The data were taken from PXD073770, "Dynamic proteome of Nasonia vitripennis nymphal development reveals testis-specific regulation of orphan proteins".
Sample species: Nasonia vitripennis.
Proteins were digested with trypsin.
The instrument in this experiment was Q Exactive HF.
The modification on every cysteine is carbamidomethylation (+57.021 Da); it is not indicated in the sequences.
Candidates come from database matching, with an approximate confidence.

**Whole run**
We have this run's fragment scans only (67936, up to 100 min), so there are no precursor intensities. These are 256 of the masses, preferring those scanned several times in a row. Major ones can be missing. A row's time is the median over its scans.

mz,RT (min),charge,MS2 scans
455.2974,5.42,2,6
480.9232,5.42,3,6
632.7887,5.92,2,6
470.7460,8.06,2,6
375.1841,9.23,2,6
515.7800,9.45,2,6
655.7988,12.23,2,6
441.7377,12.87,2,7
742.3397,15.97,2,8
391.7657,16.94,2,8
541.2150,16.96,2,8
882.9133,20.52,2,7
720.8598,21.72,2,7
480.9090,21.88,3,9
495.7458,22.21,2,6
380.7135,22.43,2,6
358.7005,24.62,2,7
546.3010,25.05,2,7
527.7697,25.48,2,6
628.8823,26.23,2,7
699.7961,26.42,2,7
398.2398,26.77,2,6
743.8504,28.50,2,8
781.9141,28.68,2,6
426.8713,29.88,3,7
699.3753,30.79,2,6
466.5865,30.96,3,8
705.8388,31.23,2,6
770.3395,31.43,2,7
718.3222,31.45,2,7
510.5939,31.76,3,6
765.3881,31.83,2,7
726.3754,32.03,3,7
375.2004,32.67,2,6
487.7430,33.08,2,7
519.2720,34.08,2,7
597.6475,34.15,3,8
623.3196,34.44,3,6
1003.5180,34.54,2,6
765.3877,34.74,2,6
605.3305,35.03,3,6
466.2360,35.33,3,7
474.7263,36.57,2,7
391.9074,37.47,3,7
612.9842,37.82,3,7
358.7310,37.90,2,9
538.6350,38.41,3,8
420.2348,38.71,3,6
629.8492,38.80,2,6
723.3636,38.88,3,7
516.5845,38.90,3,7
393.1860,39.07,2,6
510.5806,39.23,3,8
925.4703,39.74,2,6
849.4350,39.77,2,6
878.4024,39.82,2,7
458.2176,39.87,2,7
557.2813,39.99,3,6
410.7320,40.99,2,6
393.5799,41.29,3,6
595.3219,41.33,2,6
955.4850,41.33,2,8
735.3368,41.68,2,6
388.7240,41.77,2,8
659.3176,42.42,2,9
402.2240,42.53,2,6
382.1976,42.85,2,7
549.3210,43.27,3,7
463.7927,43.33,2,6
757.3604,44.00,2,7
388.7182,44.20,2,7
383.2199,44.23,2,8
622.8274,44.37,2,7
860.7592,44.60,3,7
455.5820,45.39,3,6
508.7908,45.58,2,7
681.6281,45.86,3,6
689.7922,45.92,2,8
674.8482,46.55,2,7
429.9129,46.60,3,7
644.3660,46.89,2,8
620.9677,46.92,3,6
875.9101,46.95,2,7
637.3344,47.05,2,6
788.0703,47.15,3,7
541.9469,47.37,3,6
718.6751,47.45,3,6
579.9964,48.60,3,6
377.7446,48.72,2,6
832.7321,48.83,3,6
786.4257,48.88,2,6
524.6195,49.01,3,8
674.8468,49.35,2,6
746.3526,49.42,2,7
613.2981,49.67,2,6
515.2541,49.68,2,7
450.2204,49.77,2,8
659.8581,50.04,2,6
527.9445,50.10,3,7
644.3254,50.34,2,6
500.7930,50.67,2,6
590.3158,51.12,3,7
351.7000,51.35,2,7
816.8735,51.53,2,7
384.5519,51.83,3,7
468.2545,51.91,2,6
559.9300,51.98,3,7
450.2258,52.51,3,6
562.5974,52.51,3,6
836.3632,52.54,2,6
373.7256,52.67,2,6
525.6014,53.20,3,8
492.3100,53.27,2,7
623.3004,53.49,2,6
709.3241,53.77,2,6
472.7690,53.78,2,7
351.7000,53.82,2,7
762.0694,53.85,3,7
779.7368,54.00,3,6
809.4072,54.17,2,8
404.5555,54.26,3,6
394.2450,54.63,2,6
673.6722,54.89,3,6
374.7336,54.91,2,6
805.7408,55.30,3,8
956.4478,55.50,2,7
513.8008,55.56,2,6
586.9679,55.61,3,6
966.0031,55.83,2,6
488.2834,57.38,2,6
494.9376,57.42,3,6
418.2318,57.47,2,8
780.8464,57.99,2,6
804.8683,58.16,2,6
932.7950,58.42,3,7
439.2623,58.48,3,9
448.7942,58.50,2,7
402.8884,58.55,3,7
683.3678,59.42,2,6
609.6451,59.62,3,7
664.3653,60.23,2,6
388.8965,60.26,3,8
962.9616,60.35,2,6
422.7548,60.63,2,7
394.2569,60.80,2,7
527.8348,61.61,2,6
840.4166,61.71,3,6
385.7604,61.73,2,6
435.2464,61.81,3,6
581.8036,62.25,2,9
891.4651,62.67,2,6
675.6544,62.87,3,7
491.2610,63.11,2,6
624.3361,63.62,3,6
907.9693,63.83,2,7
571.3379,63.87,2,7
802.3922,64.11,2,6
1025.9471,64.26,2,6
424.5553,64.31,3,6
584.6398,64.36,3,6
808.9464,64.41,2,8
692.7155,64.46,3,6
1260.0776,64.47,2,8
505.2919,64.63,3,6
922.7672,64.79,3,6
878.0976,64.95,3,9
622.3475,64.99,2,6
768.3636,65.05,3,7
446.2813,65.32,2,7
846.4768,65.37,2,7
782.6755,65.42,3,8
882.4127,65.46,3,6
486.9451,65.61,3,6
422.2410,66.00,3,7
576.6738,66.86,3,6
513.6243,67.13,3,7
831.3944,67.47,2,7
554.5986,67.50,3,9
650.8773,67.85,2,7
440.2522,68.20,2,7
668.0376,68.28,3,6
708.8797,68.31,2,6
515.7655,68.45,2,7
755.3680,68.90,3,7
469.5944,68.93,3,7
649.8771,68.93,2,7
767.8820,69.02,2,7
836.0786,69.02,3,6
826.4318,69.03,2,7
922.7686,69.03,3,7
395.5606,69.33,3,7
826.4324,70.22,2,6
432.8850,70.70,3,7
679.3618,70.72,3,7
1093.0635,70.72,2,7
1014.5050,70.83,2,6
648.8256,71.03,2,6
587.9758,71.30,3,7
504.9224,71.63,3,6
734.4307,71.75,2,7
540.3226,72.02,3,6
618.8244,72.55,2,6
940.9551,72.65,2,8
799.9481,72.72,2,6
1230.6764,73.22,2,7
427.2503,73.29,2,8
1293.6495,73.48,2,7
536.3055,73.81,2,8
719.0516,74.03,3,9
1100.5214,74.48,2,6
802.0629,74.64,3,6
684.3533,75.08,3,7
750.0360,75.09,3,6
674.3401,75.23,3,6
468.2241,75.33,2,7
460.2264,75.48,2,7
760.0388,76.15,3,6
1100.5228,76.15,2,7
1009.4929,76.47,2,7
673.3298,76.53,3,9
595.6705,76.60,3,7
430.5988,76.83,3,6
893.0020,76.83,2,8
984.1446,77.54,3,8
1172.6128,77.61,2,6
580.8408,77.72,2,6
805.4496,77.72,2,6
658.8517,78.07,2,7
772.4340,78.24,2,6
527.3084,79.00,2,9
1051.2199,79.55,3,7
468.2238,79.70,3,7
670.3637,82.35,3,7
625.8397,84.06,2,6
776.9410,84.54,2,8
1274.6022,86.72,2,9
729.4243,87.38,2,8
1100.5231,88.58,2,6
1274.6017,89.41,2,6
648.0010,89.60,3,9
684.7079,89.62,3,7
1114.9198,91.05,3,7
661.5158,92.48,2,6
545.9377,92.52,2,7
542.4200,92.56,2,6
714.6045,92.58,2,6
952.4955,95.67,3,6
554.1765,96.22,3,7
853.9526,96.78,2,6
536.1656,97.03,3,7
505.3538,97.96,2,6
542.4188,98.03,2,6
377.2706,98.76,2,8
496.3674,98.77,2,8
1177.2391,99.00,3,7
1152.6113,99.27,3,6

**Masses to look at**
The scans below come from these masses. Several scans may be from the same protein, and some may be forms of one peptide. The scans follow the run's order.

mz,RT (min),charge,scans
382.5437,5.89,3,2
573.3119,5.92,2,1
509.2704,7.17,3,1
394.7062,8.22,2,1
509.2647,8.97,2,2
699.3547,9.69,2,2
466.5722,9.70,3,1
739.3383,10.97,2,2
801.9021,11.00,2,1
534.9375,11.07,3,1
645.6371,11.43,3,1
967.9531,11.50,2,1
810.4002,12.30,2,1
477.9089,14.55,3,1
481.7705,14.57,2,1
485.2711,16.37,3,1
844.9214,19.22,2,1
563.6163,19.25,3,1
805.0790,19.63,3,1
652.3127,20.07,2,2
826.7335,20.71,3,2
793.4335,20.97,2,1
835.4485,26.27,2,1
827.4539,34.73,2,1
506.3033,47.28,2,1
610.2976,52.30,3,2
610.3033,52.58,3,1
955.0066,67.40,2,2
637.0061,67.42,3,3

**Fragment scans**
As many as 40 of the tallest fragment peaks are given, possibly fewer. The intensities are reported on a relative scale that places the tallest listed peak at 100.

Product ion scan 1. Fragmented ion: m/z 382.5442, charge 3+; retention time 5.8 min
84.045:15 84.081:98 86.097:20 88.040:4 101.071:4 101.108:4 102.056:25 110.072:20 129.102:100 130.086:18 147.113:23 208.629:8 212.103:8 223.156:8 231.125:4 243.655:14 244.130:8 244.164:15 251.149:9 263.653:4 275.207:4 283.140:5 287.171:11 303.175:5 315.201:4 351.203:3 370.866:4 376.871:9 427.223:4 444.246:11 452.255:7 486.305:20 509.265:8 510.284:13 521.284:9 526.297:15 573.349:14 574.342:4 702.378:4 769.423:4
Candidate peptides:
1) KDSIESPNKK [0.99]
Source protein: Uncharacterized protein (A0A7M7LJU2)
Fragment assignments: [(84.045, "immonium E-H2O"), (84.081, "immonium K-NH3"), (86.097, "immonium L/I"), (88.040, "immonium D"), (101.108, "a_1"), (102.056, "immonium E"), (129.102, "y_1-H2O"), (130.086, "y_1-NH3"), (147.113, "y_1"), (243.655, "y_4^2"), (244.130, "b_2"), (275.207, "y_2"), (287.171, "y_5^2"), (376.871, "p-NH3^3"), (427.223, "b_4-NH3"), (444.246, "b_4"), (486.305, "y_4"), (509.265, "y_9^2"), (702.378, "y_6")]

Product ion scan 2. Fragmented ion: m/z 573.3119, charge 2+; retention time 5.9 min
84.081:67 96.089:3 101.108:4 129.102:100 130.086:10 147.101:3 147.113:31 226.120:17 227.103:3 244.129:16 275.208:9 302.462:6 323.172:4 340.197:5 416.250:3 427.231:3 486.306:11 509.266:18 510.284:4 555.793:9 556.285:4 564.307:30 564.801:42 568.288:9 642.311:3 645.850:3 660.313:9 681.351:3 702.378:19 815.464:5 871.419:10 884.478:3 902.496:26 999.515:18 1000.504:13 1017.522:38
The same neutral mass as scan 1, in a different charge state and at about the same time. The peaks in common include that scan's b_2, y_1, y_2, y_4, y_6 and y_9^2.
Candidate peptides:
1) KDSIESPNKK [0.99]
Source protein: Uncharacterized protein (A0A7M7LJU2)
Fragment assignments: [(84.081, "immonium K-NH3"), (101.108, "a_1"), (129.102, "y_1-H2O"), (130.086, "y_1-NH3"), (147.113, "y_1"), (226.120, "b_2-H2O"), (227.103, "b_2-NH3"), (244.129, "b_2"), (275.208, "y_2"), (340.197, "PNK internal"), (427.231, "SPNK internal"), (486.306, "y_4"), (509.266, "y_9^2"), (564.307, "p-H2O^2"), (564.801, "p-NH3^2"), (642.311, "b_6-H2O"), (660.313, "b_6"), (702.378, "y_6"), (815.464, "y_7"), (871.419, "b_8"), (884.478, "y_8-H2O"), (902.496, "y_8"), (999.515, "b_9"), (1000.504, "y_9-NH3"), (1017.522, "y_9")]

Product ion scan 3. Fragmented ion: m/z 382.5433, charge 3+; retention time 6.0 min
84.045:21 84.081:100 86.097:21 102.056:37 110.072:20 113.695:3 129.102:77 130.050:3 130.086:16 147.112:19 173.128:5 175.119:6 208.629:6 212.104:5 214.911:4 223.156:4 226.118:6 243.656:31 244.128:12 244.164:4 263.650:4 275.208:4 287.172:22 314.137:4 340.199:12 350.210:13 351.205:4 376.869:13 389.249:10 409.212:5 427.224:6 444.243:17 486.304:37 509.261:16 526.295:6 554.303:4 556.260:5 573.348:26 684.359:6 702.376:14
The same neutral mass as scan 2, in a different charge state and at about the same time. The peaks in common include that scan's b_2, y_1, y_2, y_4, y_6 and y_9^2.
Candidate peptides:
1) KDSIESPNKK [0.99]
Source protein: Uncharacterized protein (A0A7M7LJU2)
Fragment assignments: [(84.045, "immonium E-H2O"), (84.081, "immonium K-NH3"), (86.097, "immonium L/I"), (102.056, "immonium E"), (129.102, "y_1-H2O"), (130.086, "y_1-NH3"), (147.112, "y_1"), (212.104, "PN internal"), (226.118, "b_2-H2O"), (243.656, "y_4^2"), (244.128, "b_2"), (275.208, "y_2"), (287.172, "y_5^2"), (314.137, "b_3-NH3"), (340.199, "PNK internal"), (376.869, "p-NH3^3"), (389.249, "y_3"), (427.224, "b_4-NH3"), (444.243, "b_4"), (486.304, "y_4"), (509.261, "y_9^2"), (556.260, "b_5-NH3"), (684.359, "y_6-H2O"), (702.376, "y_6")]

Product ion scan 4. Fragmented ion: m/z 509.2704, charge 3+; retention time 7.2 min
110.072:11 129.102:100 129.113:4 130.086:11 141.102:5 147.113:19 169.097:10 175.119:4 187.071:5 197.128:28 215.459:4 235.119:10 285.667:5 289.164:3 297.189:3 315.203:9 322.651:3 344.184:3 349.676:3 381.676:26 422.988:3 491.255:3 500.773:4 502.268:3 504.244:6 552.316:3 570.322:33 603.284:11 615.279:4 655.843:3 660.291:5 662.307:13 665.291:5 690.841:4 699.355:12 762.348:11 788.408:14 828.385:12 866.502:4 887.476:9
Candidate peptides:
1) KSNDQSPAKPASPAK [0.99]
Source protein: Uncharacterized protein (A0A7M7LJU2)
Fragment assignments: [(129.102, "y_1-H2O"), (130.086, "y_1-NH3"), (147.113, "y_1"), (285.667, "y_6^2"), (315.203, "y_3"), (552.316, "y_6-H2O"), (570.322, "y_6"), (655.843, "y_13^2"), (660.291, "b_6"), (690.841, "y_14-NH3^2"), (699.355, "y_14^2"), (828.385, "b_8"), (866.502, "y_9")]

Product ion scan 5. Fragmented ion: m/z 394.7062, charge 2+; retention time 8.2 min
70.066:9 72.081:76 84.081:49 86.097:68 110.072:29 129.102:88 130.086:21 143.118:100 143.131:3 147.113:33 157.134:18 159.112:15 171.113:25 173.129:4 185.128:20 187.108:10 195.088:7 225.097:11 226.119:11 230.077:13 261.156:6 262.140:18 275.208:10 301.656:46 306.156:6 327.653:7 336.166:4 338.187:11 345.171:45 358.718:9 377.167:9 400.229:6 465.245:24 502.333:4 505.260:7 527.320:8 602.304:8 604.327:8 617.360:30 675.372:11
Candidate peptides:
1) VSHGFNK [0.99]
Source protein: Uncharacterized protein (A0A7M7LJU2)
Fragment assignments: [(72.081, "immonium V"), (84.081, "immonium K-NH3"), (110.072, "immonium H"), (129.102, "y_1-H2O"), (130.086, "y_1-NH3"), (147.113, "y_1"), (159.112, "a_2"), (187.108, "b_2"), (261.156, "y_2"), (301.656, "y_5^2"), (306.156, "b_3-H2O"), (336.166, "y_6-H2O^2"), (345.171, "y_6^2"), (465.245, "y_4"), (602.304, "y_5")]

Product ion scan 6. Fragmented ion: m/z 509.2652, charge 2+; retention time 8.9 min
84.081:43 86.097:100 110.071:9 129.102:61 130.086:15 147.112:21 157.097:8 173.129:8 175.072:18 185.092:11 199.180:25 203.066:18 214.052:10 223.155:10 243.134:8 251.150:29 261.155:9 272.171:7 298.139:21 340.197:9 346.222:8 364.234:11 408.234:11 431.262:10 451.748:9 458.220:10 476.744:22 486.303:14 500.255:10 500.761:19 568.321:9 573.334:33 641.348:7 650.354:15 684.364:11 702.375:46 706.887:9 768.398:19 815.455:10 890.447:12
Against scan 3, the neutral mass is about 128.09 Da lighter. The peaks in common include scan 3's y_1, y_4 and y_6.
Candidate peptides:
1) DSIESPNKK [0.99]
Source protein: Uncharacterized protein (A0A7M7LJU2)
Fragment assignments: [(84.081, "immonium K-NH3"), (86.097, "immonium L/I"), (129.102, "y_1-H2O"), (130.086, "y_1-NH3"), (147.112, "y_1"), (157.097, "SP-CO internal"), (175.072, "a_2"), (185.092, "SP internal"), (203.066, "b_2"), (243.134, "IE internal"), (298.139, "b_3-H2O"), (340.197, "PNK internal"), (408.234, "y_7^2"), (451.748, "y_8^2"), (486.303, "y_4"), (500.255, "p-H2O^2"), (573.334, "y_5"), (684.364, "y_6-H2O"), (702.375, "y_6"), (815.455, "y_7")]

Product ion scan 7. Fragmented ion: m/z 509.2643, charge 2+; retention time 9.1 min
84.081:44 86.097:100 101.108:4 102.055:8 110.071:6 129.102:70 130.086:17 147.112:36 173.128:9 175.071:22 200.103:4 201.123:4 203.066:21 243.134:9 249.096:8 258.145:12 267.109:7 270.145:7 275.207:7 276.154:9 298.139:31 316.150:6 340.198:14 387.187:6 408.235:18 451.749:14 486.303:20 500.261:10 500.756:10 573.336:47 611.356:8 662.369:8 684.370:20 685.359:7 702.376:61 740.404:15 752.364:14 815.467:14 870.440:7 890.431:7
Same precursor as scan 6 and at about the same time. Recurring here: scan 6's b_2, y_1, y_4, y_5, y_6, y_7, y_7^2 and y_8^2.
Candidate peptides:
1) DSIESPNKK [0.99]
Source protein: Uncharacterized protein (A0A7M7LJU2)
Fragment assignments: [(84.081, "immonium K-NH3"), (86.097, "immonium L/I"), (101.108, "immonium K"), (102.055, "immonium E"), (129.102, "y_1-H2O"), (130.086, "y_1-NH3"), (147.112, "y_1"), (173.128, "SI-CO internal"), (175.071, "a_2"), (201.123, "SI internal"), (203.066, "b_2"), (243.134, "IE internal"), (275.207, "y_2"), (298.139, "b_3-H2O"), (316.150, "b_3"), (340.198, "PNK internal"), (408.235, "y_7^2"), (451.749, "y_8^2"), (486.303, "y_4"), (500.261, "p-H2O^2"), (500.756, "p-NH3^2"), (573.336, "y_5"), (684.370, "y_6-H2O"), (685.359, "y_6-NH3"), (702.376, "y_6"), (815.467, "y_7")]

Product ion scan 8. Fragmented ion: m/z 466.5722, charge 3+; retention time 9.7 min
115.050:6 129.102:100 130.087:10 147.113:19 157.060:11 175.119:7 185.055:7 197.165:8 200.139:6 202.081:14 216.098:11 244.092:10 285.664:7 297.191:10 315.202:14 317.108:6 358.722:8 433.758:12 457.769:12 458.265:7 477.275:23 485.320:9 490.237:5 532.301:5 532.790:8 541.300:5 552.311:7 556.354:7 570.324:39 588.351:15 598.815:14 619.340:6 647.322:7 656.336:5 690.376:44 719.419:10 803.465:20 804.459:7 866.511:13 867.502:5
Relative to scan 4, the neutral mass is about 128.09 Da lighter. Shared peaks include that scan's y_1, y_3, y_6, y_6^2 and y_9.
Candidate peptides:
1) SNDQSPAKPASPAK [0.99]
Source protein: Uncharacterized protein (A0A7M7LJU2)
Fragment assignments: [(129.102, "y_1-H2O"), (130.087, "y_1-NH3"), (147.113, "y_1"), (185.055, "b_2-NH3"), (200.139, "y_2-H2O"), (202.081, "b_2"), (216.098, "QS internal"), (244.092, "DQ internal"), (285.664, "y_6^2"), (297.191, "y_3-H2O"), (315.202, "y_3"), (317.108, "b_3"), (433.758, "y_9^2"), (477.275, "y_10^2"), (532.301, "y_11-H2O^2"), (532.790, "y_11-NH3^2"), (541.300, "y_11^2"), (552.311, "y_6-H2O"), (570.324, "y_6"), (598.815, "y_12^2"), (647.322, "y_13-NH3^2"), (866.511, "y_9")]

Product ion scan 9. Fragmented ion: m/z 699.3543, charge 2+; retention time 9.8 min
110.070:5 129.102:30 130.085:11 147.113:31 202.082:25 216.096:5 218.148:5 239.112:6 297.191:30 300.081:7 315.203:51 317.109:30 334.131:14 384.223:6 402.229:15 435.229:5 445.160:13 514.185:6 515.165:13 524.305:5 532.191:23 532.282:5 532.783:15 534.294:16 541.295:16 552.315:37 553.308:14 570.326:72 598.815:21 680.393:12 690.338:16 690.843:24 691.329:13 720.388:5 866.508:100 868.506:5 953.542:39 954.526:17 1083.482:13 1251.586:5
The same neutral mass as scan 8, at another charge and at about the same time. Recurring here: that scan's b_2, b_3, y_1, y_3, y_6, y_9, y_11^2 and y_12^2.
Candidate peptides:
1) SNDQSPAKPASPAK [0.99]
Source protein: Uncharacterized protein (A0A7M7LJU2)
Fragment assignments: [(129.102, "y_1-H2O"), (130.085, "y_1-NH3"), (147.113, "y_1"), (202.082, "b_2"), (216.096, "QS internal"), (218.148, "y_2"), (297.191, "y_3-H2O"), (300.081, "b_3-NH3"), (315.203, "y_3"), (317.109, "b_3"), (384.223, "y_4-H2O"), (402.229, "y_4"), (445.160, "b_4"), (514.185, "b_5-H2O"), (515.165, "b_5-NH3"), (532.191, "b_5"), (532.783, "y_11-NH3^2"), (541.295, "y_11^2"), (552.315, "y_6-H2O"), (553.308, "y_6-NH3"), (570.326, "y_6"), (598.815, "y_12^2"), (690.338, "p-H2O^2"), (690.843, "p-NH3^2"), (866.508, "y_9"), (953.542, "y_10"), (1251.586, "b_13")]

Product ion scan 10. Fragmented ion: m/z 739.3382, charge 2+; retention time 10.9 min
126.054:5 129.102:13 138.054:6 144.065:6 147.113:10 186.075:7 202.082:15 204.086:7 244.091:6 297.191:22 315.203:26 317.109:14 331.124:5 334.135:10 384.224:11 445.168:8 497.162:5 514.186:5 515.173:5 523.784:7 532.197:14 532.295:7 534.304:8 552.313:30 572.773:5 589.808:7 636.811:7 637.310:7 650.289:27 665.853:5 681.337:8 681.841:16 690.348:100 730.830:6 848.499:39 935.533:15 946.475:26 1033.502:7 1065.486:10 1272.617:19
Relative to scan 8, the neutral mass is about 79.97 Da heavier. The peaks in common include that scan's b_2, b_3, y_1 and y_3. Moved by the same mass: that scan's y_6 to 650.289, y_9 to 946.475.
Candidate peptides:
1) SNDQSPAKPAS[Phospho]PAK [0.99]
Source protein: Uncharacterized protein (A0A7M7LJU2)
Fragment assignments: [(129.102, "y_1-H2O"), (147.113, "y_1"), (202.082, "b_2"), (244.091, "DQ internal"), (297.191, "y_3-H2O"), (315.203, "y_3"), (317.109, "b_3"), (331.124, "DQS internal"), (384.224, "y_4-H3PO4"), (445.168, "b_4"), (514.186, "b_5-H2O"), (515.173, "b_5-NH3"), (532.197, "b_5"), (532.295, "y_11-H3PO4^2"), (552.313, "y_6-H3PO4"), (572.773, "y_11-NH3^2"), (589.808, "y_12-H3PO4^2"), (650.289, "y_6"), (690.348, "p-H3PO4^2"), (730.830, "p-NH3^2"), (848.499, "y_9-H3PO4"), (935.533, "y_10-H3PO4"), (946.475, "y_9"), (1033.502, "y_10"), (1065.486, "b_11-H3PO4")]

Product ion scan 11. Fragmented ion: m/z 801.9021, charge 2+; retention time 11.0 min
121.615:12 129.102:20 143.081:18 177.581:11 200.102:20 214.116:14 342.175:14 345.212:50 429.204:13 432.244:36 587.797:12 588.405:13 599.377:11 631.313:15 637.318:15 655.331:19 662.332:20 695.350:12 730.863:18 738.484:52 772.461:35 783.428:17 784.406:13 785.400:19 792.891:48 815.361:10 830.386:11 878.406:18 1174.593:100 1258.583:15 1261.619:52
Candidate peptides:
1) AAAQSPAKTDTESPTK [0.99]
Source protein: Uncharacterized protein (A0A7M7LJU2)
Fragment assignments: [(129.102, "y_1-H2O"), (143.081, "b_2"), (200.102, "AQ internal"), (214.116, "b_3"), (342.175, "b_4"), (345.212, "y_3"), (429.204, "b_5"), (432.244, "y_4"), (587.797, "y_11^2"), (631.313, "y_12^2"), (662.332, "y_6"), (695.350, "y_13^2"), (730.863, "y_14^2"), (792.891, "p-H2O^2"), (878.406, "y_8"), (1174.593, "y_11"), (1258.583, "b_13"), (1261.619, "y_12")]

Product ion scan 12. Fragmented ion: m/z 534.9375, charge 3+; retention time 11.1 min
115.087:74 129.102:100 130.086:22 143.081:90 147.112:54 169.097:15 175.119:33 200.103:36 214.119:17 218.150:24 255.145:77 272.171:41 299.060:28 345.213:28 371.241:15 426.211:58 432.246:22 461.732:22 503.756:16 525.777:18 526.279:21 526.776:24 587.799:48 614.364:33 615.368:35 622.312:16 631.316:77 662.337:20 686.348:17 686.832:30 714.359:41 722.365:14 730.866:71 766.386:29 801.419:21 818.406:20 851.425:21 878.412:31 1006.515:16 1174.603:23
Same neutral mass as scan 11, at another charge and at about the same time. Recurring here: scan 11's y_3, y_4, y_6, y_8, y_11, y_11^2, y_12^2 and y_14^2.
Candidate peptides:
1) AAAQSPAKTDTESPTK [0.99]
Source protein: Uncharacterized protein (A0A7M7LJU2)
Fragment assignments: [(115.087, "a_2"), (129.102, "y_1-H2O"), (130.086, "y_1-NH3"), (143.081, "b_2"), (147.112, "y_1"), (169.097, "PA internal"), (200.103, "AQ internal"), (214.119, "b_3"), (345.213, "y_3"), (432.246, "y_4"), (503.756, "y_9^2"), (587.799, "y_11^2"), (622.312, "y_12-H2O^2"), (631.316, "y_12^2"), (662.337, "y_6"), (686.348, "y_13-H2O^2"), (686.832, "y_13-NH3^2"), (730.866, "y_14^2"), (766.386, "y_15^2"), (878.412, "y_8"), (1006.515, "y_9"), (1174.603, "y_11")]

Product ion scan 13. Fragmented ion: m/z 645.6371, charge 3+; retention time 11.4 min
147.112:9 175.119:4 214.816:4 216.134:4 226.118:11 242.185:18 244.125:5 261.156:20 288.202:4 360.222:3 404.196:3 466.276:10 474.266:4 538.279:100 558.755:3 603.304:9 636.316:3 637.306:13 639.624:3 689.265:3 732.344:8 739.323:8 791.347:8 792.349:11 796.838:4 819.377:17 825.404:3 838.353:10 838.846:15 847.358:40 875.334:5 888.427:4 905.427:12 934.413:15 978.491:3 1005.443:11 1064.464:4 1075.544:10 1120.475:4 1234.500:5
Candidate peptides:
1) LKTDDKNDADSEENVNK [0.99]
Source protein: Uncharacterized protein (A0A7M7LJU2)
Fragment assignments: [(147.112, "y_1"), (242.185, "b_2"), (244.125, "y_2-NH3"), (261.156, "y_2"), (360.222, "y_3"), (474.266, "y_4"), (558.755, "b_10^2"), (603.304, "y_5"), (639.624, "p-H2O^3"), (732.344, "y_6"), (739.323, "y_13^2"), (796.838, "y_14^2"), (819.377, "y_7"), (838.353, "y_15-H2O^2"), (838.846, "y_15-NH3^2"), (847.358, "y_15^2"), (934.413, "y_8"), (1005.443, "y_9"), (1120.475, "y_10"), (1234.500, "y_11")]

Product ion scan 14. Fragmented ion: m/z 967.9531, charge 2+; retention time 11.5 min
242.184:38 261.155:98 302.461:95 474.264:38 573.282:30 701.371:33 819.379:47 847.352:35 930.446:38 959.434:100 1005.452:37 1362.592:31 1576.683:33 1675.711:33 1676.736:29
Same neutral mass as scan 13, at another charge and at about the same time. Shared peaks include that scan's b_2, y_2, y_4, y_7, y_9 and y_15^2.
Candidate peptides:
1) LKTDDKNDADSEENVNK [0.90]
Source protein: Uncharacterized protein (A0A7M7LJU2)
Fragment assignments: [(242.184, "b_2"), (261.155, "y_2"), (474.264, "y_4"), (573.282, "b_5"), (701.371, "b_6"), (819.379, "y_7"), (847.352, "y_15^2"), (930.446, "b_8"), (959.434, "p-NH3^2"), (1005.452, "y_9"), (1362.592, "y_12"), (1675.711, "y_15-H2O")]

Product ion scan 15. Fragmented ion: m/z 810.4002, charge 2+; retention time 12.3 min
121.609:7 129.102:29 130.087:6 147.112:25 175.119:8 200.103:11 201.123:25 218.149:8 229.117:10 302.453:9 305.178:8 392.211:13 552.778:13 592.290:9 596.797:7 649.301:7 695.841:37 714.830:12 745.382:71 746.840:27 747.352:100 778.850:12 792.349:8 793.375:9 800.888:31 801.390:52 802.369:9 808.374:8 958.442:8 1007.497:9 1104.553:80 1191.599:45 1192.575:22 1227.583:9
Candidate peptides:
1) EVAQSPAKTDAESSAK picked at isotope +1 [0.99]
Source protein: Uncharacterized protein (A0A7M7LJU2)
Fragment assignments: [(129.102, "y_1-H2O"), (130.087, "y_1-NH3"), (147.112, "y_1"), (200.103, "AQ internal"), (201.123, "a_2"), (218.149, "y_2"), (229.117, "b_2"), (305.178, "y_3"), (392.211, "y_4"), (552.778, "y_11^2"), (592.290, "y_6"), (649.301, "b_13-NH3^2"), (695.841, "y_14^2"), (745.382, "y_15^2"), (800.888, "p-H2O^2"), (801.390, "p-NH3^2"), (808.374, "y_8"), (1007.497, "y_10"), (1104.553, "y_11"), (1227.583, "b_12")]

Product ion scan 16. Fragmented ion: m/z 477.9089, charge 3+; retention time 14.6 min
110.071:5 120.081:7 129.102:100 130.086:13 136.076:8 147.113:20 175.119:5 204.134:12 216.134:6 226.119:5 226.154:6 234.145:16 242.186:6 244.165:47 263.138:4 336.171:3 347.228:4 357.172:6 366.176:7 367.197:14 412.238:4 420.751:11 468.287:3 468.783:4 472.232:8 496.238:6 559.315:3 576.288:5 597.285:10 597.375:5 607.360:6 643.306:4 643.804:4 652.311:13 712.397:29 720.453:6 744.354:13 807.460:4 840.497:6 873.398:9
Candidate peptides:
1) KSTNKEFTEYGK [0.99]
Source protein: Uncharacterized protein (A0A7M7LJU2)
Fragment assignments: [(120.081, "immonium F"), (129.102, "y_1-H2O"), (130.086, "y_1-NH3"), (136.076, "immonium Y"), (147.113, "y_1"), (204.134, "y_2"), (216.134, "b_2"), (336.171, "b_6-NH3^2"), (367.197, "y_3"), (472.232, "p-NH3^3"), (496.238, "y_4"), (559.315, "b_5"), (597.285, "y_5"), (643.306, "b_11^2"), (643.804, "y_11-NH3^2"), (652.311, "y_11^2"), (744.354, "y_6"), (873.398, "y_7")]

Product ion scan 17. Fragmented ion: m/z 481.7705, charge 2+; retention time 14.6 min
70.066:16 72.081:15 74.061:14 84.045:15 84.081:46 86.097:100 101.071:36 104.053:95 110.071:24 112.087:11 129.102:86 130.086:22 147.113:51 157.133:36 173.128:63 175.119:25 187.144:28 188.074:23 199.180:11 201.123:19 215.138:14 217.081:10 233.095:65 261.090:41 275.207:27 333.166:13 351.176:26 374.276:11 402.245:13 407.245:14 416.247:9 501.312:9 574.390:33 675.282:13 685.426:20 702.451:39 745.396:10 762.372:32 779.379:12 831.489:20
Candidate peptides:
1) MEQSLVKK [0.99]
Source protein: Uncharacterized protein (A0A7M7LJU2)
Fragment assignments: [(72.081, "immonium V"), (84.045, "immonium E-H2O"), (84.081, "immonium K-NH3"), (86.097, "immonium L/I"), (101.071, "immonium Q"), (104.053, "immonium M"), (129.102, "y_1-H2O"), (130.086, "y_1-NH3"), (147.113, "y_1"), (173.128, "SL-CO internal"), (201.123, "SL internal"), (233.095, "a_2"), (261.090, "b_2"), (275.207, "y_2"), (374.276, "y_3"), (407.245, "y_7-H2O^2"), (416.247, "y_7^2"), (574.390, "y_5"), (685.426, "y_6-NH3"), (702.451, "y_6"), (831.489, "y_7")]

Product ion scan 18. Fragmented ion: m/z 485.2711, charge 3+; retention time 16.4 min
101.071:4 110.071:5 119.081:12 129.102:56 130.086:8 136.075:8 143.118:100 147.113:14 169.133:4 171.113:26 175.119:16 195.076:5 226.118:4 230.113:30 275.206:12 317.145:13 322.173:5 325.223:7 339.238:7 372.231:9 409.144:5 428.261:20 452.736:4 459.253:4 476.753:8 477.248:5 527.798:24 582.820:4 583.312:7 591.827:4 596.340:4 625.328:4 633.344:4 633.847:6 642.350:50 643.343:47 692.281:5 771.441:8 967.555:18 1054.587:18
Candidate peptides:
1) AVTQSPVKPSSPQK [0.99]
Source protein: Uncharacterized protein (A0A7M7LJU2)
Fragment assignments: [(101.071, "immonium Q"), (129.102, "y_1-H2O"), (130.086, "y_1-NH3"), (143.118, "a_2"), (147.113, "y_1"), (171.113, "b_2"), (226.118, "PQ internal"), (230.113, "TQ internal"), (317.145, "TQS internal"), (322.173, "y_6^2"), (325.223, "PVK internal"), (459.253, "y_4"), (527.798, "y_10^2"), (582.820, "y_11-H2O^2"), (583.312, "y_11-NH3^2"), (591.827, "y_11^2"), (596.340, "PVKPSS internal"), (625.328, "y_6-H2O"), (633.344, "y_12-H2O^2"), (633.847, "y_12-H2O^2 iso1"), (642.350, "y_12^2"), (643.343, "y_6"), (771.441, "y_7"), (967.555, "y_9"), (1054.587, "y_10")]

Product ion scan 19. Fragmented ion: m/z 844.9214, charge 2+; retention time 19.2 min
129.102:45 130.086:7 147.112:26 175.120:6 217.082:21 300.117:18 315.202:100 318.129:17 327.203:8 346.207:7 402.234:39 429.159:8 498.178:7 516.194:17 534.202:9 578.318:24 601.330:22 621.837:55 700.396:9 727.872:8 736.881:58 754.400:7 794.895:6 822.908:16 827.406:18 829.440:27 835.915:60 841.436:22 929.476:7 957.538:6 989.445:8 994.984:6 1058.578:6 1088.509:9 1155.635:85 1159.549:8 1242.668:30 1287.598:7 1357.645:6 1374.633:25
Candidate peptides:
1) TDTESPTKEVAQSPAK [0.99]
Source protein: Uncharacterized protein (A0A7M7LJU2)
Fragment assignments: [(129.102, "y_1-H2O"), (130.086, "y_1-NH3"), (147.112, "y_1"), (217.082, "b_2"), (300.117, "b_3-H2O"), (315.202, "y_3"), (318.129, "b_3"), (327.203, "PTK internal"), (402.234, "y_4"), (429.159, "b_4-H2O"), (516.194, "b_5-H2O"), (534.202, "b_5"), (578.318, "y_11^2"), (601.330, "y_6"), (621.837, "y_12^2"), (700.396, "y_7"), (727.872, "y_14-H2O^2"), (736.881, "y_14^2"), (829.440, "y_8"), (835.915, "p-H2O^2"), (957.538, "y_9"), (989.445, "b_9"), (1058.578, "y_10"), (1088.509, "b_10"), (1155.635, "y_11"), (1159.549, "b_11"), (1242.668, "y_12"), (1287.598, "b_12"), (1374.633, "b_13")]

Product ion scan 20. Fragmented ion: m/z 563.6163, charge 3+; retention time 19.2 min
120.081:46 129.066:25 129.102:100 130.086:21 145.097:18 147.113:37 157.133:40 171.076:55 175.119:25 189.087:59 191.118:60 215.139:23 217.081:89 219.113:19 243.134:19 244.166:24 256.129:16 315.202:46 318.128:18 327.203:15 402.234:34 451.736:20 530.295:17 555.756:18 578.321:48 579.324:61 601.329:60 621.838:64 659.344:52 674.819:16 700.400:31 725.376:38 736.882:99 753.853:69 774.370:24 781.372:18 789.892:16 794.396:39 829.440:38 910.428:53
The same neutral mass as scan 19, at another charge and at about the same time. Shared peaks include scan 19's y_3, y_4, y_6, y_7, y_8, y_11^2, y_12^2 and y_14^2.
Candidate peptides:
1) TDTESPTKEVAQSPAK [0.99]
Source protein: Uncharacterized protein (A0A7M7LJU2)
Fragment assignments: [(129.102, "y_1-H2O"), (130.086, "y_1-NH3"), (147.113, "y_1"), (189.087, "a_2"), (217.081, "b_2"), (256.129, "SPA internal"), (315.202, "y_3"), (318.128, "b_3"), (327.203, "PTK internal"), (402.234, "y_4"), (530.295, "y_5"), (578.321, "y_11^2"), (601.329, "y_6"), (621.838, "y_12^2"), (700.400, "y_7"), (736.882, "y_14^2"), (794.396, "y_15^2"), (829.440, "y_8")]

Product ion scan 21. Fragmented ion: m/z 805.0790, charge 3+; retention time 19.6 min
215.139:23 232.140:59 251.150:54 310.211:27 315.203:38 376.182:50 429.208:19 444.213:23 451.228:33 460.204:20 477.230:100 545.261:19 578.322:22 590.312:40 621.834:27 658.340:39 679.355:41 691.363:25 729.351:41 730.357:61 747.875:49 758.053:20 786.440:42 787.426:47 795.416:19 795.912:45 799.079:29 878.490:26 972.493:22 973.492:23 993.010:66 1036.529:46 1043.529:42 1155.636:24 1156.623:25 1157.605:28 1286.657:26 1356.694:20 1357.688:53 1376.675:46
Against scan 19, the neutral mass is about 724.39 Da heavier. Shared peaks include scan 19's y_3, y_11, y_11^2 and y_12^2.
Candidate peptides:
1) AAAQSPAKTDTESPTKEVAQSPAK [0.60]
2) anything else [0.40]
Source protein: Uncharacterized protein (A0A7M7LJU2), if the peptide is right
Fragment assignments: [(315.203, "y_3"), (429.208, "b_5"), (578.322, "y_11^2"), (621.834, "y_12^2"), (799.079, "p-H2O^3"), (993.010, "y_19^2"), (1036.529, "y_20^2"), (1155.636, "y_11")]

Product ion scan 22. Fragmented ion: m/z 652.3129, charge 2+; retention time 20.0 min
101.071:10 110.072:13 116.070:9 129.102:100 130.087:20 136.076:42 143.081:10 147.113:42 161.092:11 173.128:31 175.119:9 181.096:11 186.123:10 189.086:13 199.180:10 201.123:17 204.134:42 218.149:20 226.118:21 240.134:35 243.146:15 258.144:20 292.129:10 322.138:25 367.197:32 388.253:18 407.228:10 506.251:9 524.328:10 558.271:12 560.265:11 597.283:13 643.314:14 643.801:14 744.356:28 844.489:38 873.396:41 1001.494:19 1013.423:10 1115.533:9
Compared with scan 16, the neutral mass is about 128.09 Da lighter. The peaks in common include scan 16's y_1, y_2, y_3, y_5, y_6 and y_7.
Candidate peptides:
1) STNKEFTEYGK [0.99]
Source protein: Uncharacterized protein (A0A7M7LJU2)
Fragment assignments: [(129.102, "y_1-H2O"), (130.087, "y_1-NH3"), (136.076, "immonium Y"), (147.113, "y_1"), (161.092, "a_2"), (186.123, "y_2-H2O"), (189.086, "b_2"), (204.134, "y_2"), (240.134, "KE-H2O internal"), (243.146, "NK internal"), (258.144, "KE internal"), (367.197, "y_3"), (558.271, "y_9^2"), (560.265, "b_5"), (597.283, "y_5"), (643.801, "p-NH3^2"), (744.356, "y_6"), (873.396, "y_7"), (1001.494, "y_8"), (1115.533, "y_9")]

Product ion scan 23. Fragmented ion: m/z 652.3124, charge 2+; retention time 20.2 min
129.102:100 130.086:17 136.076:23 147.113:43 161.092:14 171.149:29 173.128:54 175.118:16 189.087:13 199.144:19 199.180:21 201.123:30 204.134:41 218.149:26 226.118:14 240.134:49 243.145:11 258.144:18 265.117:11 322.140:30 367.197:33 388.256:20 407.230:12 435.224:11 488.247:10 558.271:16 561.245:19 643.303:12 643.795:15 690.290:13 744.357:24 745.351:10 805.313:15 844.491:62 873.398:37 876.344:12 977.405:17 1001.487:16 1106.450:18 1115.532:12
Same precursor as scan 22 and at about the same time. Shared peaks include scan 22's y_1, y_2, y_3, y_6, y_7, y_8, y_9 and y_9^2.
Candidate peptides:
1) STNKEFTEYGK [0.99]
Source protein: Uncharacterized protein (A0A7M7LJU2)
Fragment assignments: [(129.102, "y_1-H2O"), (130.086, "y_1-NH3"), (136.076, "immonium Y"), (147.113, "y_1"), (161.092, "a_2"), (189.087, "b_2"), (204.134, "y_2"), (367.197, "y_3"), (558.271, "y_9^2"), (643.303, "p-H2O^2"), (643.795, "p-NH3^2"), (744.357, "y_6"), (873.398, "y_7"), (1001.487, "y_8"), (1115.532, "y_9")]

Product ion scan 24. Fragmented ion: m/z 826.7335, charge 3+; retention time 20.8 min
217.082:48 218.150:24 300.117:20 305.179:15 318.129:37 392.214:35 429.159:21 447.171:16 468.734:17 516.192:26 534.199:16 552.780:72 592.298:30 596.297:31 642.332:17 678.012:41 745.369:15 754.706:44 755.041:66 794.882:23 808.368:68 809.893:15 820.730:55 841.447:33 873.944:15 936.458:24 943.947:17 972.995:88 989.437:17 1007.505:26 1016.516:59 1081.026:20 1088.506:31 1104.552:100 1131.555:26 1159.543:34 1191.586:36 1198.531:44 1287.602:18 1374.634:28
Against scan 19, the neutral mass is about 789.35 Da heavier. Shared peaks include that scan's b_2, b_3, b_5, b_9, b_10, b_11, b_12 and b_13. Moved by the same mass, divided by the ion's charge: scan 19's y_1 to 936.458 (y_9 here), y_3 to 1104.552 (y_11 here), y_4 to 1191.586 (y_12 here), y_11^2 to 972.995 (y_19^2 here), y_12^2 to 1016.516 (y_20^2 here).
Candidate peptides:
1) TDTESPTKEVAQSPAKTDAESSAK [0.99]
Source protein: Uncharacterized protein (A0A7M7LJU2)
Fragment assignments: [(217.082, "b_2"), (218.150, "y_2"), (300.117, "b_3-H2O"), (305.179, "y_3"), (318.129, "b_3"), (392.214, "y_4"), (429.159, "b_4-H2O"), (447.171, "b_4"), (468.734, "y_9^2"), (516.192, "b_5-H2O"), (534.199, "b_5"), (552.780, "y_11^2"), (592.298, "y_6"), (596.297, "y_12^2"), (745.369, "y_15^2"), (754.706, "y_22^3"), (755.041, "y_22^3 iso1"), (808.368, "y_8"), (809.893, "y_16^2"), (820.730, "p-H2O^3"), (873.944, "y_17^2"), (936.458, "y_9"), (943.947, "b_18^2"), (972.995, "y_19^2"), (989.437, "b_9"), (1007.505, "y_10"), (1016.516, "y_20^2"), (1081.026, "y_21^2"), (1088.506, "b_10"), (1104.552, "y_11"), (1131.555, "y_22^2"), (1159.543, "b_11"), (1191.586, "y_12"), (1287.602, "b_12"), (1374.634, "b_13")]

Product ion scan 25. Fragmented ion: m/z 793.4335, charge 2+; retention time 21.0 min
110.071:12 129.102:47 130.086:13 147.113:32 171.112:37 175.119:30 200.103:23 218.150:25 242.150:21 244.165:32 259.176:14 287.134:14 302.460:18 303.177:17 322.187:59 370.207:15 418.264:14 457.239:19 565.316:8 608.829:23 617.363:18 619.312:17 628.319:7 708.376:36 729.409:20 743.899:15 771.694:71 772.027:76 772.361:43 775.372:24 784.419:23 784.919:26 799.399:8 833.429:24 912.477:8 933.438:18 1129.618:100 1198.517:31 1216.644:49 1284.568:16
Candidate peptides:
1) VAAQSPAKTDAQSLAK [0.99]
Source protein: Uncharacterized protein (A0A7M7LJU2)
Fragment assignments: [(129.102, "y_1-H2O"), (130.086, "y_1-NH3"), (147.113, "y_1"), (171.112, "b_2"), (200.103, "AQ internal"), (218.150, "y_2"), (242.150, "b_3"), (287.134, "AQS internal"), (370.207, "b_4"), (418.264, "y_4"), (457.239, "b_5"), (565.316, "y_11^2"), (608.829, "y_12^2"), (617.363, "y_6"), (619.312, "b_13-H2O^2"), (628.319, "b_13^2"), (708.376, "y_14^2"), (743.899, "y_15^2"), (784.419, "p-H2O^2"), (784.919, "p-NH3^2"), (833.429, "y_8"), (1129.618, "y_11"), (1216.644, "y_12")]

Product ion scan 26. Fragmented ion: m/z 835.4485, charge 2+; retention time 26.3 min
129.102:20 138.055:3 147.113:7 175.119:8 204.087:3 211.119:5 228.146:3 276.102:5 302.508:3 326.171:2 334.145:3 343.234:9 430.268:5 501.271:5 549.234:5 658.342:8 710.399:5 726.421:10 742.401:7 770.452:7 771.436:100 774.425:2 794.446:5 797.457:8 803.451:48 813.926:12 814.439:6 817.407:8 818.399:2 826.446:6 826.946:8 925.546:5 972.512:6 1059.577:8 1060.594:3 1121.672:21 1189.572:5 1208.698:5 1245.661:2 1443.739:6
Candidate peptides:
1) SVM[Oxidation]QSPVKAPAQSPVK [0.99]
Source protein: Uncharacterized protein (A0A7M7LJU2)
Fragment assignments: [(129.102, "y_1-H2O"), (147.113, "y_1"), (334.145, "b_3"), (343.234, "y_3"), (430.268, "y_4"), (549.234, "b_5"), (710.399, "y_14-CH4SO^2"), (726.421, "y_7"), (742.401, "y_14^2"), (797.457, "y_8"), (803.451, "p-CH4SO^2"), (826.446, "p-H2O^2"), (826.946, "p-NH3^2"), (925.546, "y_9"), (1121.672, "y_11"), (1208.698, "y_12")]

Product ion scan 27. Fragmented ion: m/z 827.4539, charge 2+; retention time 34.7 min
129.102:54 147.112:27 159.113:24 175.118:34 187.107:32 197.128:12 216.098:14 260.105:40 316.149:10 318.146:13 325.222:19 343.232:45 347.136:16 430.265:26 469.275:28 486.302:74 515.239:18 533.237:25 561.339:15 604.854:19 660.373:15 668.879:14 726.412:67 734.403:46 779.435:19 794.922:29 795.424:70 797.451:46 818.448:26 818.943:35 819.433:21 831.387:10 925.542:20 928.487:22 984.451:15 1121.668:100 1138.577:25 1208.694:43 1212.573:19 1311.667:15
Against scan 26, the neutral mass is about 15.99 Da lighter. Recurring here: that scan's y_1, y_3, y_4, y_7, y_8, y_9, y_11 and y_12. Moved by the same mass, divided by the ion's charge: that scan's b_5 to 533.237, y_14^2 to 734.403.
Candidate peptides:
1) SVMQSPVKAPAQSPVK [0.99]
Source protein: Uncharacterized protein (A0A7M7LJU2)
Fragment assignments: [(129.102, "y_1-H2O"), (147.112, "y_1"), (159.113, "a_2"), (187.107, "b_2"), (197.128, "PV internal"), (216.098, "QS internal"), (260.105, "MQ internal"), (318.146, "b_3"), (325.222, "y_3-H2O"), (343.232, "y_3"), (347.136, "MQS internal"), (430.265, "y_4"), (533.237, "b_5"), (561.339, "y_11^2"), (604.854, "y_12^2"), (660.373, "y_13-NH3^2"), (668.879, "y_13^2"), (726.412, "y_7"), (734.403, "y_14^2"), (779.435, "y_8-H2O"), (797.451, "y_8"), (818.448, "p-H2O^2"), (818.943, "p-NH3^2"), (925.542, "y_9"), (928.487, "b_9"), (1121.668, "y_11"), (1208.694, "y_12"), (1311.667, "b_13")]

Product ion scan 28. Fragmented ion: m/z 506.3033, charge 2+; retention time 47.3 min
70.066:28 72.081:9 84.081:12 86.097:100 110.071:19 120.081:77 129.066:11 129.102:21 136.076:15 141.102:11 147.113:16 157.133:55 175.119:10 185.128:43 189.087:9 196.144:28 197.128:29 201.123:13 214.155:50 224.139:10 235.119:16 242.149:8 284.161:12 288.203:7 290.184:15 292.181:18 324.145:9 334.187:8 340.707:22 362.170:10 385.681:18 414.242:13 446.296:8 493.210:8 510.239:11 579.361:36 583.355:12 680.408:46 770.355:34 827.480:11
Candidate peptides:
1) ALFPHVLSK [0.99]
Source protein: Uncharacterized protein (A0A7M7LJU2)
Fragment assignments: [(70.066, "immonium P"), (72.081, "immonium V"), (84.081, "immonium K-NH3"), (86.097, "immonium L/I"), (110.071, "immonium H"), (120.081, "immonium F"), (129.102, "y_1-H2O"), (147.113, "y_1"), (157.133, "a_2"), (185.128, "b_2"), (201.123, "LS internal"), (235.119, "PH internal"), (292.181, "y_5^2"), (334.187, "PHV internal"), (340.707, "y_6^2"), (414.242, "y_7^2"), (446.296, "y_4"), (583.355, "y_5"), (680.408, "y_6"), (827.480, "y_7")]

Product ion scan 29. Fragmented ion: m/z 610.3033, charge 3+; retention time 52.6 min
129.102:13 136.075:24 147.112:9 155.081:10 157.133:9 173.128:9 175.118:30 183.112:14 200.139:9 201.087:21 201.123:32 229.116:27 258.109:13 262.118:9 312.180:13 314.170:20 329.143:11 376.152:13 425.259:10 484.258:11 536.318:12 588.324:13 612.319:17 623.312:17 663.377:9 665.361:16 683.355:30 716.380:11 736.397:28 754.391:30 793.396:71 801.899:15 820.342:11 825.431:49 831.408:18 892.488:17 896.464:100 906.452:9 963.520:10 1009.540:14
Candidate peptides:
1) IDSEFNNIAAAAQTAHR [0.99]
Source protein: Uncharacterized protein (A0A7M7LJU2)
Fragment assignments: [(175.118, "y_1"), (201.123, "a_2"), (229.116, "b_2"), (262.118, "FN internal"), (312.180, "y_2"), (484.258, "y_4"), (612.319, "y_5"), (683.355, "y_6"), (754.391, "y_7"), (820.342, "b_7"), (825.431, "y_8"), (896.464, "y_9"), (1009.540, "y_10")]
Likely also present: AGEAVQETLFR (2+, m/z 610.82): b_3 258.109, b_4 329.143, y_4 536.318, y_5 665.361, y_7 892.488, y_8 963.520

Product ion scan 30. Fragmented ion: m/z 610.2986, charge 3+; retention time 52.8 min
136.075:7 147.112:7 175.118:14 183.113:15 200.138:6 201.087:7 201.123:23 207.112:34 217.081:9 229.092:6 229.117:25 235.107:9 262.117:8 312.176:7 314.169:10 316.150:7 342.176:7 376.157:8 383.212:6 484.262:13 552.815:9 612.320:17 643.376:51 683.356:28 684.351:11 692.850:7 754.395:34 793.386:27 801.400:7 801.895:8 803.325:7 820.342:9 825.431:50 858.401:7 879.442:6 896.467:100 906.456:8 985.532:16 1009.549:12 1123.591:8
The same precursor as scan 29 and at about the same time. The peaks in common include that scan's y_2, y_4, y_5, y_6, y_7, y_8, y_9 and y_10.
Candidate peptides:
1) IDSEFNNIAAAAQTAHR [0.90]
Source protein: Uncharacterized protein (A0A7M7LJU2)
Fragment assignments: [(175.118, "y_1"), (201.123, "a_2"), (217.081, "SE internal"), (229.092, "NN internal"), (229.117, "b_2"), (262.117, "FN internal"), (312.176, "y_2"), (316.150, "b_3"), (342.176, "y_6^2"), (376.157, "FNN internal"), (383.212, "y_3"), (484.262, "y_4"), (612.320, "y_5"), (683.356, "y_6"), (684.351, "y_13-NH3^2"), (692.850, "y_13^2"), (754.395, "y_7"), (803.325, "b_7-NH3"), (820.342, "b_7"), (825.431, "y_8"), (858.401, "y_16^2"), (879.442, "y_9-NH3"), (896.467, "y_9"), (1009.549, "y_10"), (1123.591, "y_11")]

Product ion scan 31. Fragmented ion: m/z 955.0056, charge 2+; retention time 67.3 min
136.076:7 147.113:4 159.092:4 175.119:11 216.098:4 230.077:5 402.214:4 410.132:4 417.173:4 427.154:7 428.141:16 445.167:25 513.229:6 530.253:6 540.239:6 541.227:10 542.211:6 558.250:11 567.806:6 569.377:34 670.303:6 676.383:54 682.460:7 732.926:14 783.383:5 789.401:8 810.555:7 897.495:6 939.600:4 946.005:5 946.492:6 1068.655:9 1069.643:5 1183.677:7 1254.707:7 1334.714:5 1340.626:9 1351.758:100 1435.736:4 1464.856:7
Candidate peptides:
1) DNSGALPADEEKIPALLR [0.99]
Source protein: Uncharacterized protein (A0A7M7LJU2)
Fragment assignments: [(175.119, "y_1"), (216.098, "SGA internal"), (230.077, "b_2"), (417.173, "a_5"), (427.154, "b_5-H2O"), (428.141, "b_5-NH3"), (445.167, "b_5"), (530.253, "a_6"), (540.239, "b_6-H2O"), (541.227, "b_6-NH3"), (542.211, "PADEE internal"), (558.250, "b_6"), (569.377, "y_5"), (670.303, "PADEEK internal"), (676.383, "y_12^2"), (682.460, "y_6"), (732.926, "y_13^2"), (810.555, "y_7"), (897.495, "y_17^2"), (939.600, "y_8"), (946.005, "p-H2O^2"), (946.492, "p-NH3^2"), (1068.655, "y_9"), (1183.677, "y_10"), (1254.707, "y_11"), (1334.714, "y_12-NH3"), (1340.626, "b_13"), (1351.758, "y_12"), (1464.856, "y_13")]

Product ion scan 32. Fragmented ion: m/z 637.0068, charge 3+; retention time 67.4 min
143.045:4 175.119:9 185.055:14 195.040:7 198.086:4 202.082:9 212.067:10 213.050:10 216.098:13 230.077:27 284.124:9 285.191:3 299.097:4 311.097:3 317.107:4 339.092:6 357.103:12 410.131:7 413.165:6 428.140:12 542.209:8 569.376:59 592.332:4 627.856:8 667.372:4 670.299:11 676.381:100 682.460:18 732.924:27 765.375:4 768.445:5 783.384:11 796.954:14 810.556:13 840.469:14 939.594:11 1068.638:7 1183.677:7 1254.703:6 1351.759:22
The same neutral mass as scan 31, at another charge and at about the same time. Shared peaks include that scan's y_7, y_8, y_9, y_10, y_11, y_12, y_12^2 and y_13^2.
Candidate peptides:
1) DNSGALPADEEKIPALLR [0.99]
Source protein: Uncharacterized protein (A0A7M7LJU2)
Fragment assignments: [(175.119, "y_1"), (198.086, "SGA-H2O internal"), (202.082, "a_2"), (212.067, "b_2-H2O"), (213.050, "b_2-NH3"), (216.098, "SGA internal"), (230.077, "b_2"), (284.124, "PAD internal"), (285.191, "y_5^2"), (299.097, "b_3-H2O"), (317.107, "b_3"), (357.103, "b_4-NH3"), (413.165, "PADE internal"), (428.140, "b_5-NH3"), (542.209, "PADEE internal"), (569.376, "y_5"), (592.332, "y_10^2"), (627.856, "y_11^2"), (667.372, "y_12-H2O^2"), (670.299, "PADEEK internal"), (676.381, "y_12^2"), (682.460, "y_6"), (732.924, "y_13^2"), (768.445, "y_14^2"), (796.954, "y_15^2"), (810.556, "y_7"), (840.469, "y_16^2"), (939.594, "y_8"), (1068.638, "y_9"), (1183.677, "y_10"), (1254.703, "y_11"), (1351.759, "y_12")]

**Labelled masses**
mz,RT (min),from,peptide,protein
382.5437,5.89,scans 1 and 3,KDSIESPNKK,Uncharacterized protein (A0A7M7LJU2)
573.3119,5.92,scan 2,KDSIESPNKK,Uncharacterized protein (A0A7M7LJU2)
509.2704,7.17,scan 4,KSNDQSPAKPASPAK,Uncharacterized protein (A0A7M7LJU2)
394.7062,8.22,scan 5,VSHGFNK,Uncharacterized protein (A0A7M7LJU2)
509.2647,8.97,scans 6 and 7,DSIESPNKK,Uncharacterized protein (A0A7M7LJU2)
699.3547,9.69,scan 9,SNDQSPAKPASPAK,Uncharacterized protein (A0A7M7LJU2)
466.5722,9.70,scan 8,SNDQSPAKPASPAK,Uncharacterized protein (A0A7M7LJU2)
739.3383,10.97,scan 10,SNDQSPAKPAS[Phospho]PAK,Uncharacterized protein (A0A7M7LJU2)
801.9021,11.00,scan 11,AAAQSPAKTDTESPTK,Uncharacterized protein (A0A7M7LJU2)
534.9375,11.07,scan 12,AAAQSPAKTDTESPTK,Uncharacterized protein (A0A7M7LJU2)
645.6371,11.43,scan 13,LKTDDKNDADSEENVNK,Uncharacterized protein (A0A7M7LJU2)
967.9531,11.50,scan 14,LKTDDKNDADSEENVNK,Uncharacterized protein (A0A7M7LJU2)
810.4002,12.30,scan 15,EVAQSPAKTDAESSAK picked at isotope +1,Uncharacterized protein (A0A7M7LJU2)
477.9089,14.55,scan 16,KSTNKEFTEYGK,Uncharacterized protein (A0A7M7LJU2)
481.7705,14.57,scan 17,MEQSLVKK,Uncharacterized protein (A0A7M7LJU2)
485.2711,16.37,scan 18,AVTQSPVKPSSPQK,Uncharacterized protein (A0A7M7LJU2)
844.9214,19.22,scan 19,TDTESPTKEVAQSPAK,Uncharacterized protein (A0A7M7LJU2)
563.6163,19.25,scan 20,TDTESPTKEVAQSPAK,Uncharacterized protein (A0A7M7LJU2)
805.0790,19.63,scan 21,AAAQSPAKTDTESPTKEVAQSPAK (uncertain),"Uncharacterized protein (A0A7M7LJU2), if the peptide is right"
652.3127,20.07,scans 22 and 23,STNKEFTEYGK,Uncharacterized protein (A0A7M7LJU2)
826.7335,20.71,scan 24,TDTESPTKEVAQSPAKTDAESSAK,Uncharacterized protein (A0A7M7LJU2)
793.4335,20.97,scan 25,VAAQSPAKTDAQSLAK,Uncharacterized protein (A0A7M7LJU2)
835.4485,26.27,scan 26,SVM[Oxidation]QSPVKAPAQSPVK,Uncharacterized protein (A0A7M7LJU2)
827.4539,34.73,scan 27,SVMQSPVKAPAQSPVK,Uncharacterized protein (A0A7M7LJU2)
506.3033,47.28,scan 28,ALFPHVLSK,Uncharacterized protein (A0A7M7LJU2)
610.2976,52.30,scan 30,IDSEFNNIAAAAQTAHR,Uncharacterized protein (A0A7M7LJU2)
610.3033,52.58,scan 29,IDSEFNNIAAAAQTAHR,Uncharacterized protein (A0A7M7LJU2)
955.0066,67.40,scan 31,DNSGALPADEEKIPALLR,Uncharacterized protein (A0A7M7LJU2)
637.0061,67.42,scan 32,DNSGALPADEEKIPALLR,Uncharacterized protein (A0A7M7LJU2)

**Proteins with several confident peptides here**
- Scans 1, 2, 3, 4, 5, 6, 7, 8, 9, 10, 11, 12, 13, 14, 15, 16, 17, 18, 19, 20, 22, 23, 24, 25, 26, 27, 28, 29, 30, 31 and 32: 19 peptides of Uncharacterized protein (A0A7M7LJU2). These scans cover residues 267-297, 311-358, 367-414, 520-526, 535-569, 596-607 and 653-661 of its 1183 residues. Scan 21 may belong here too.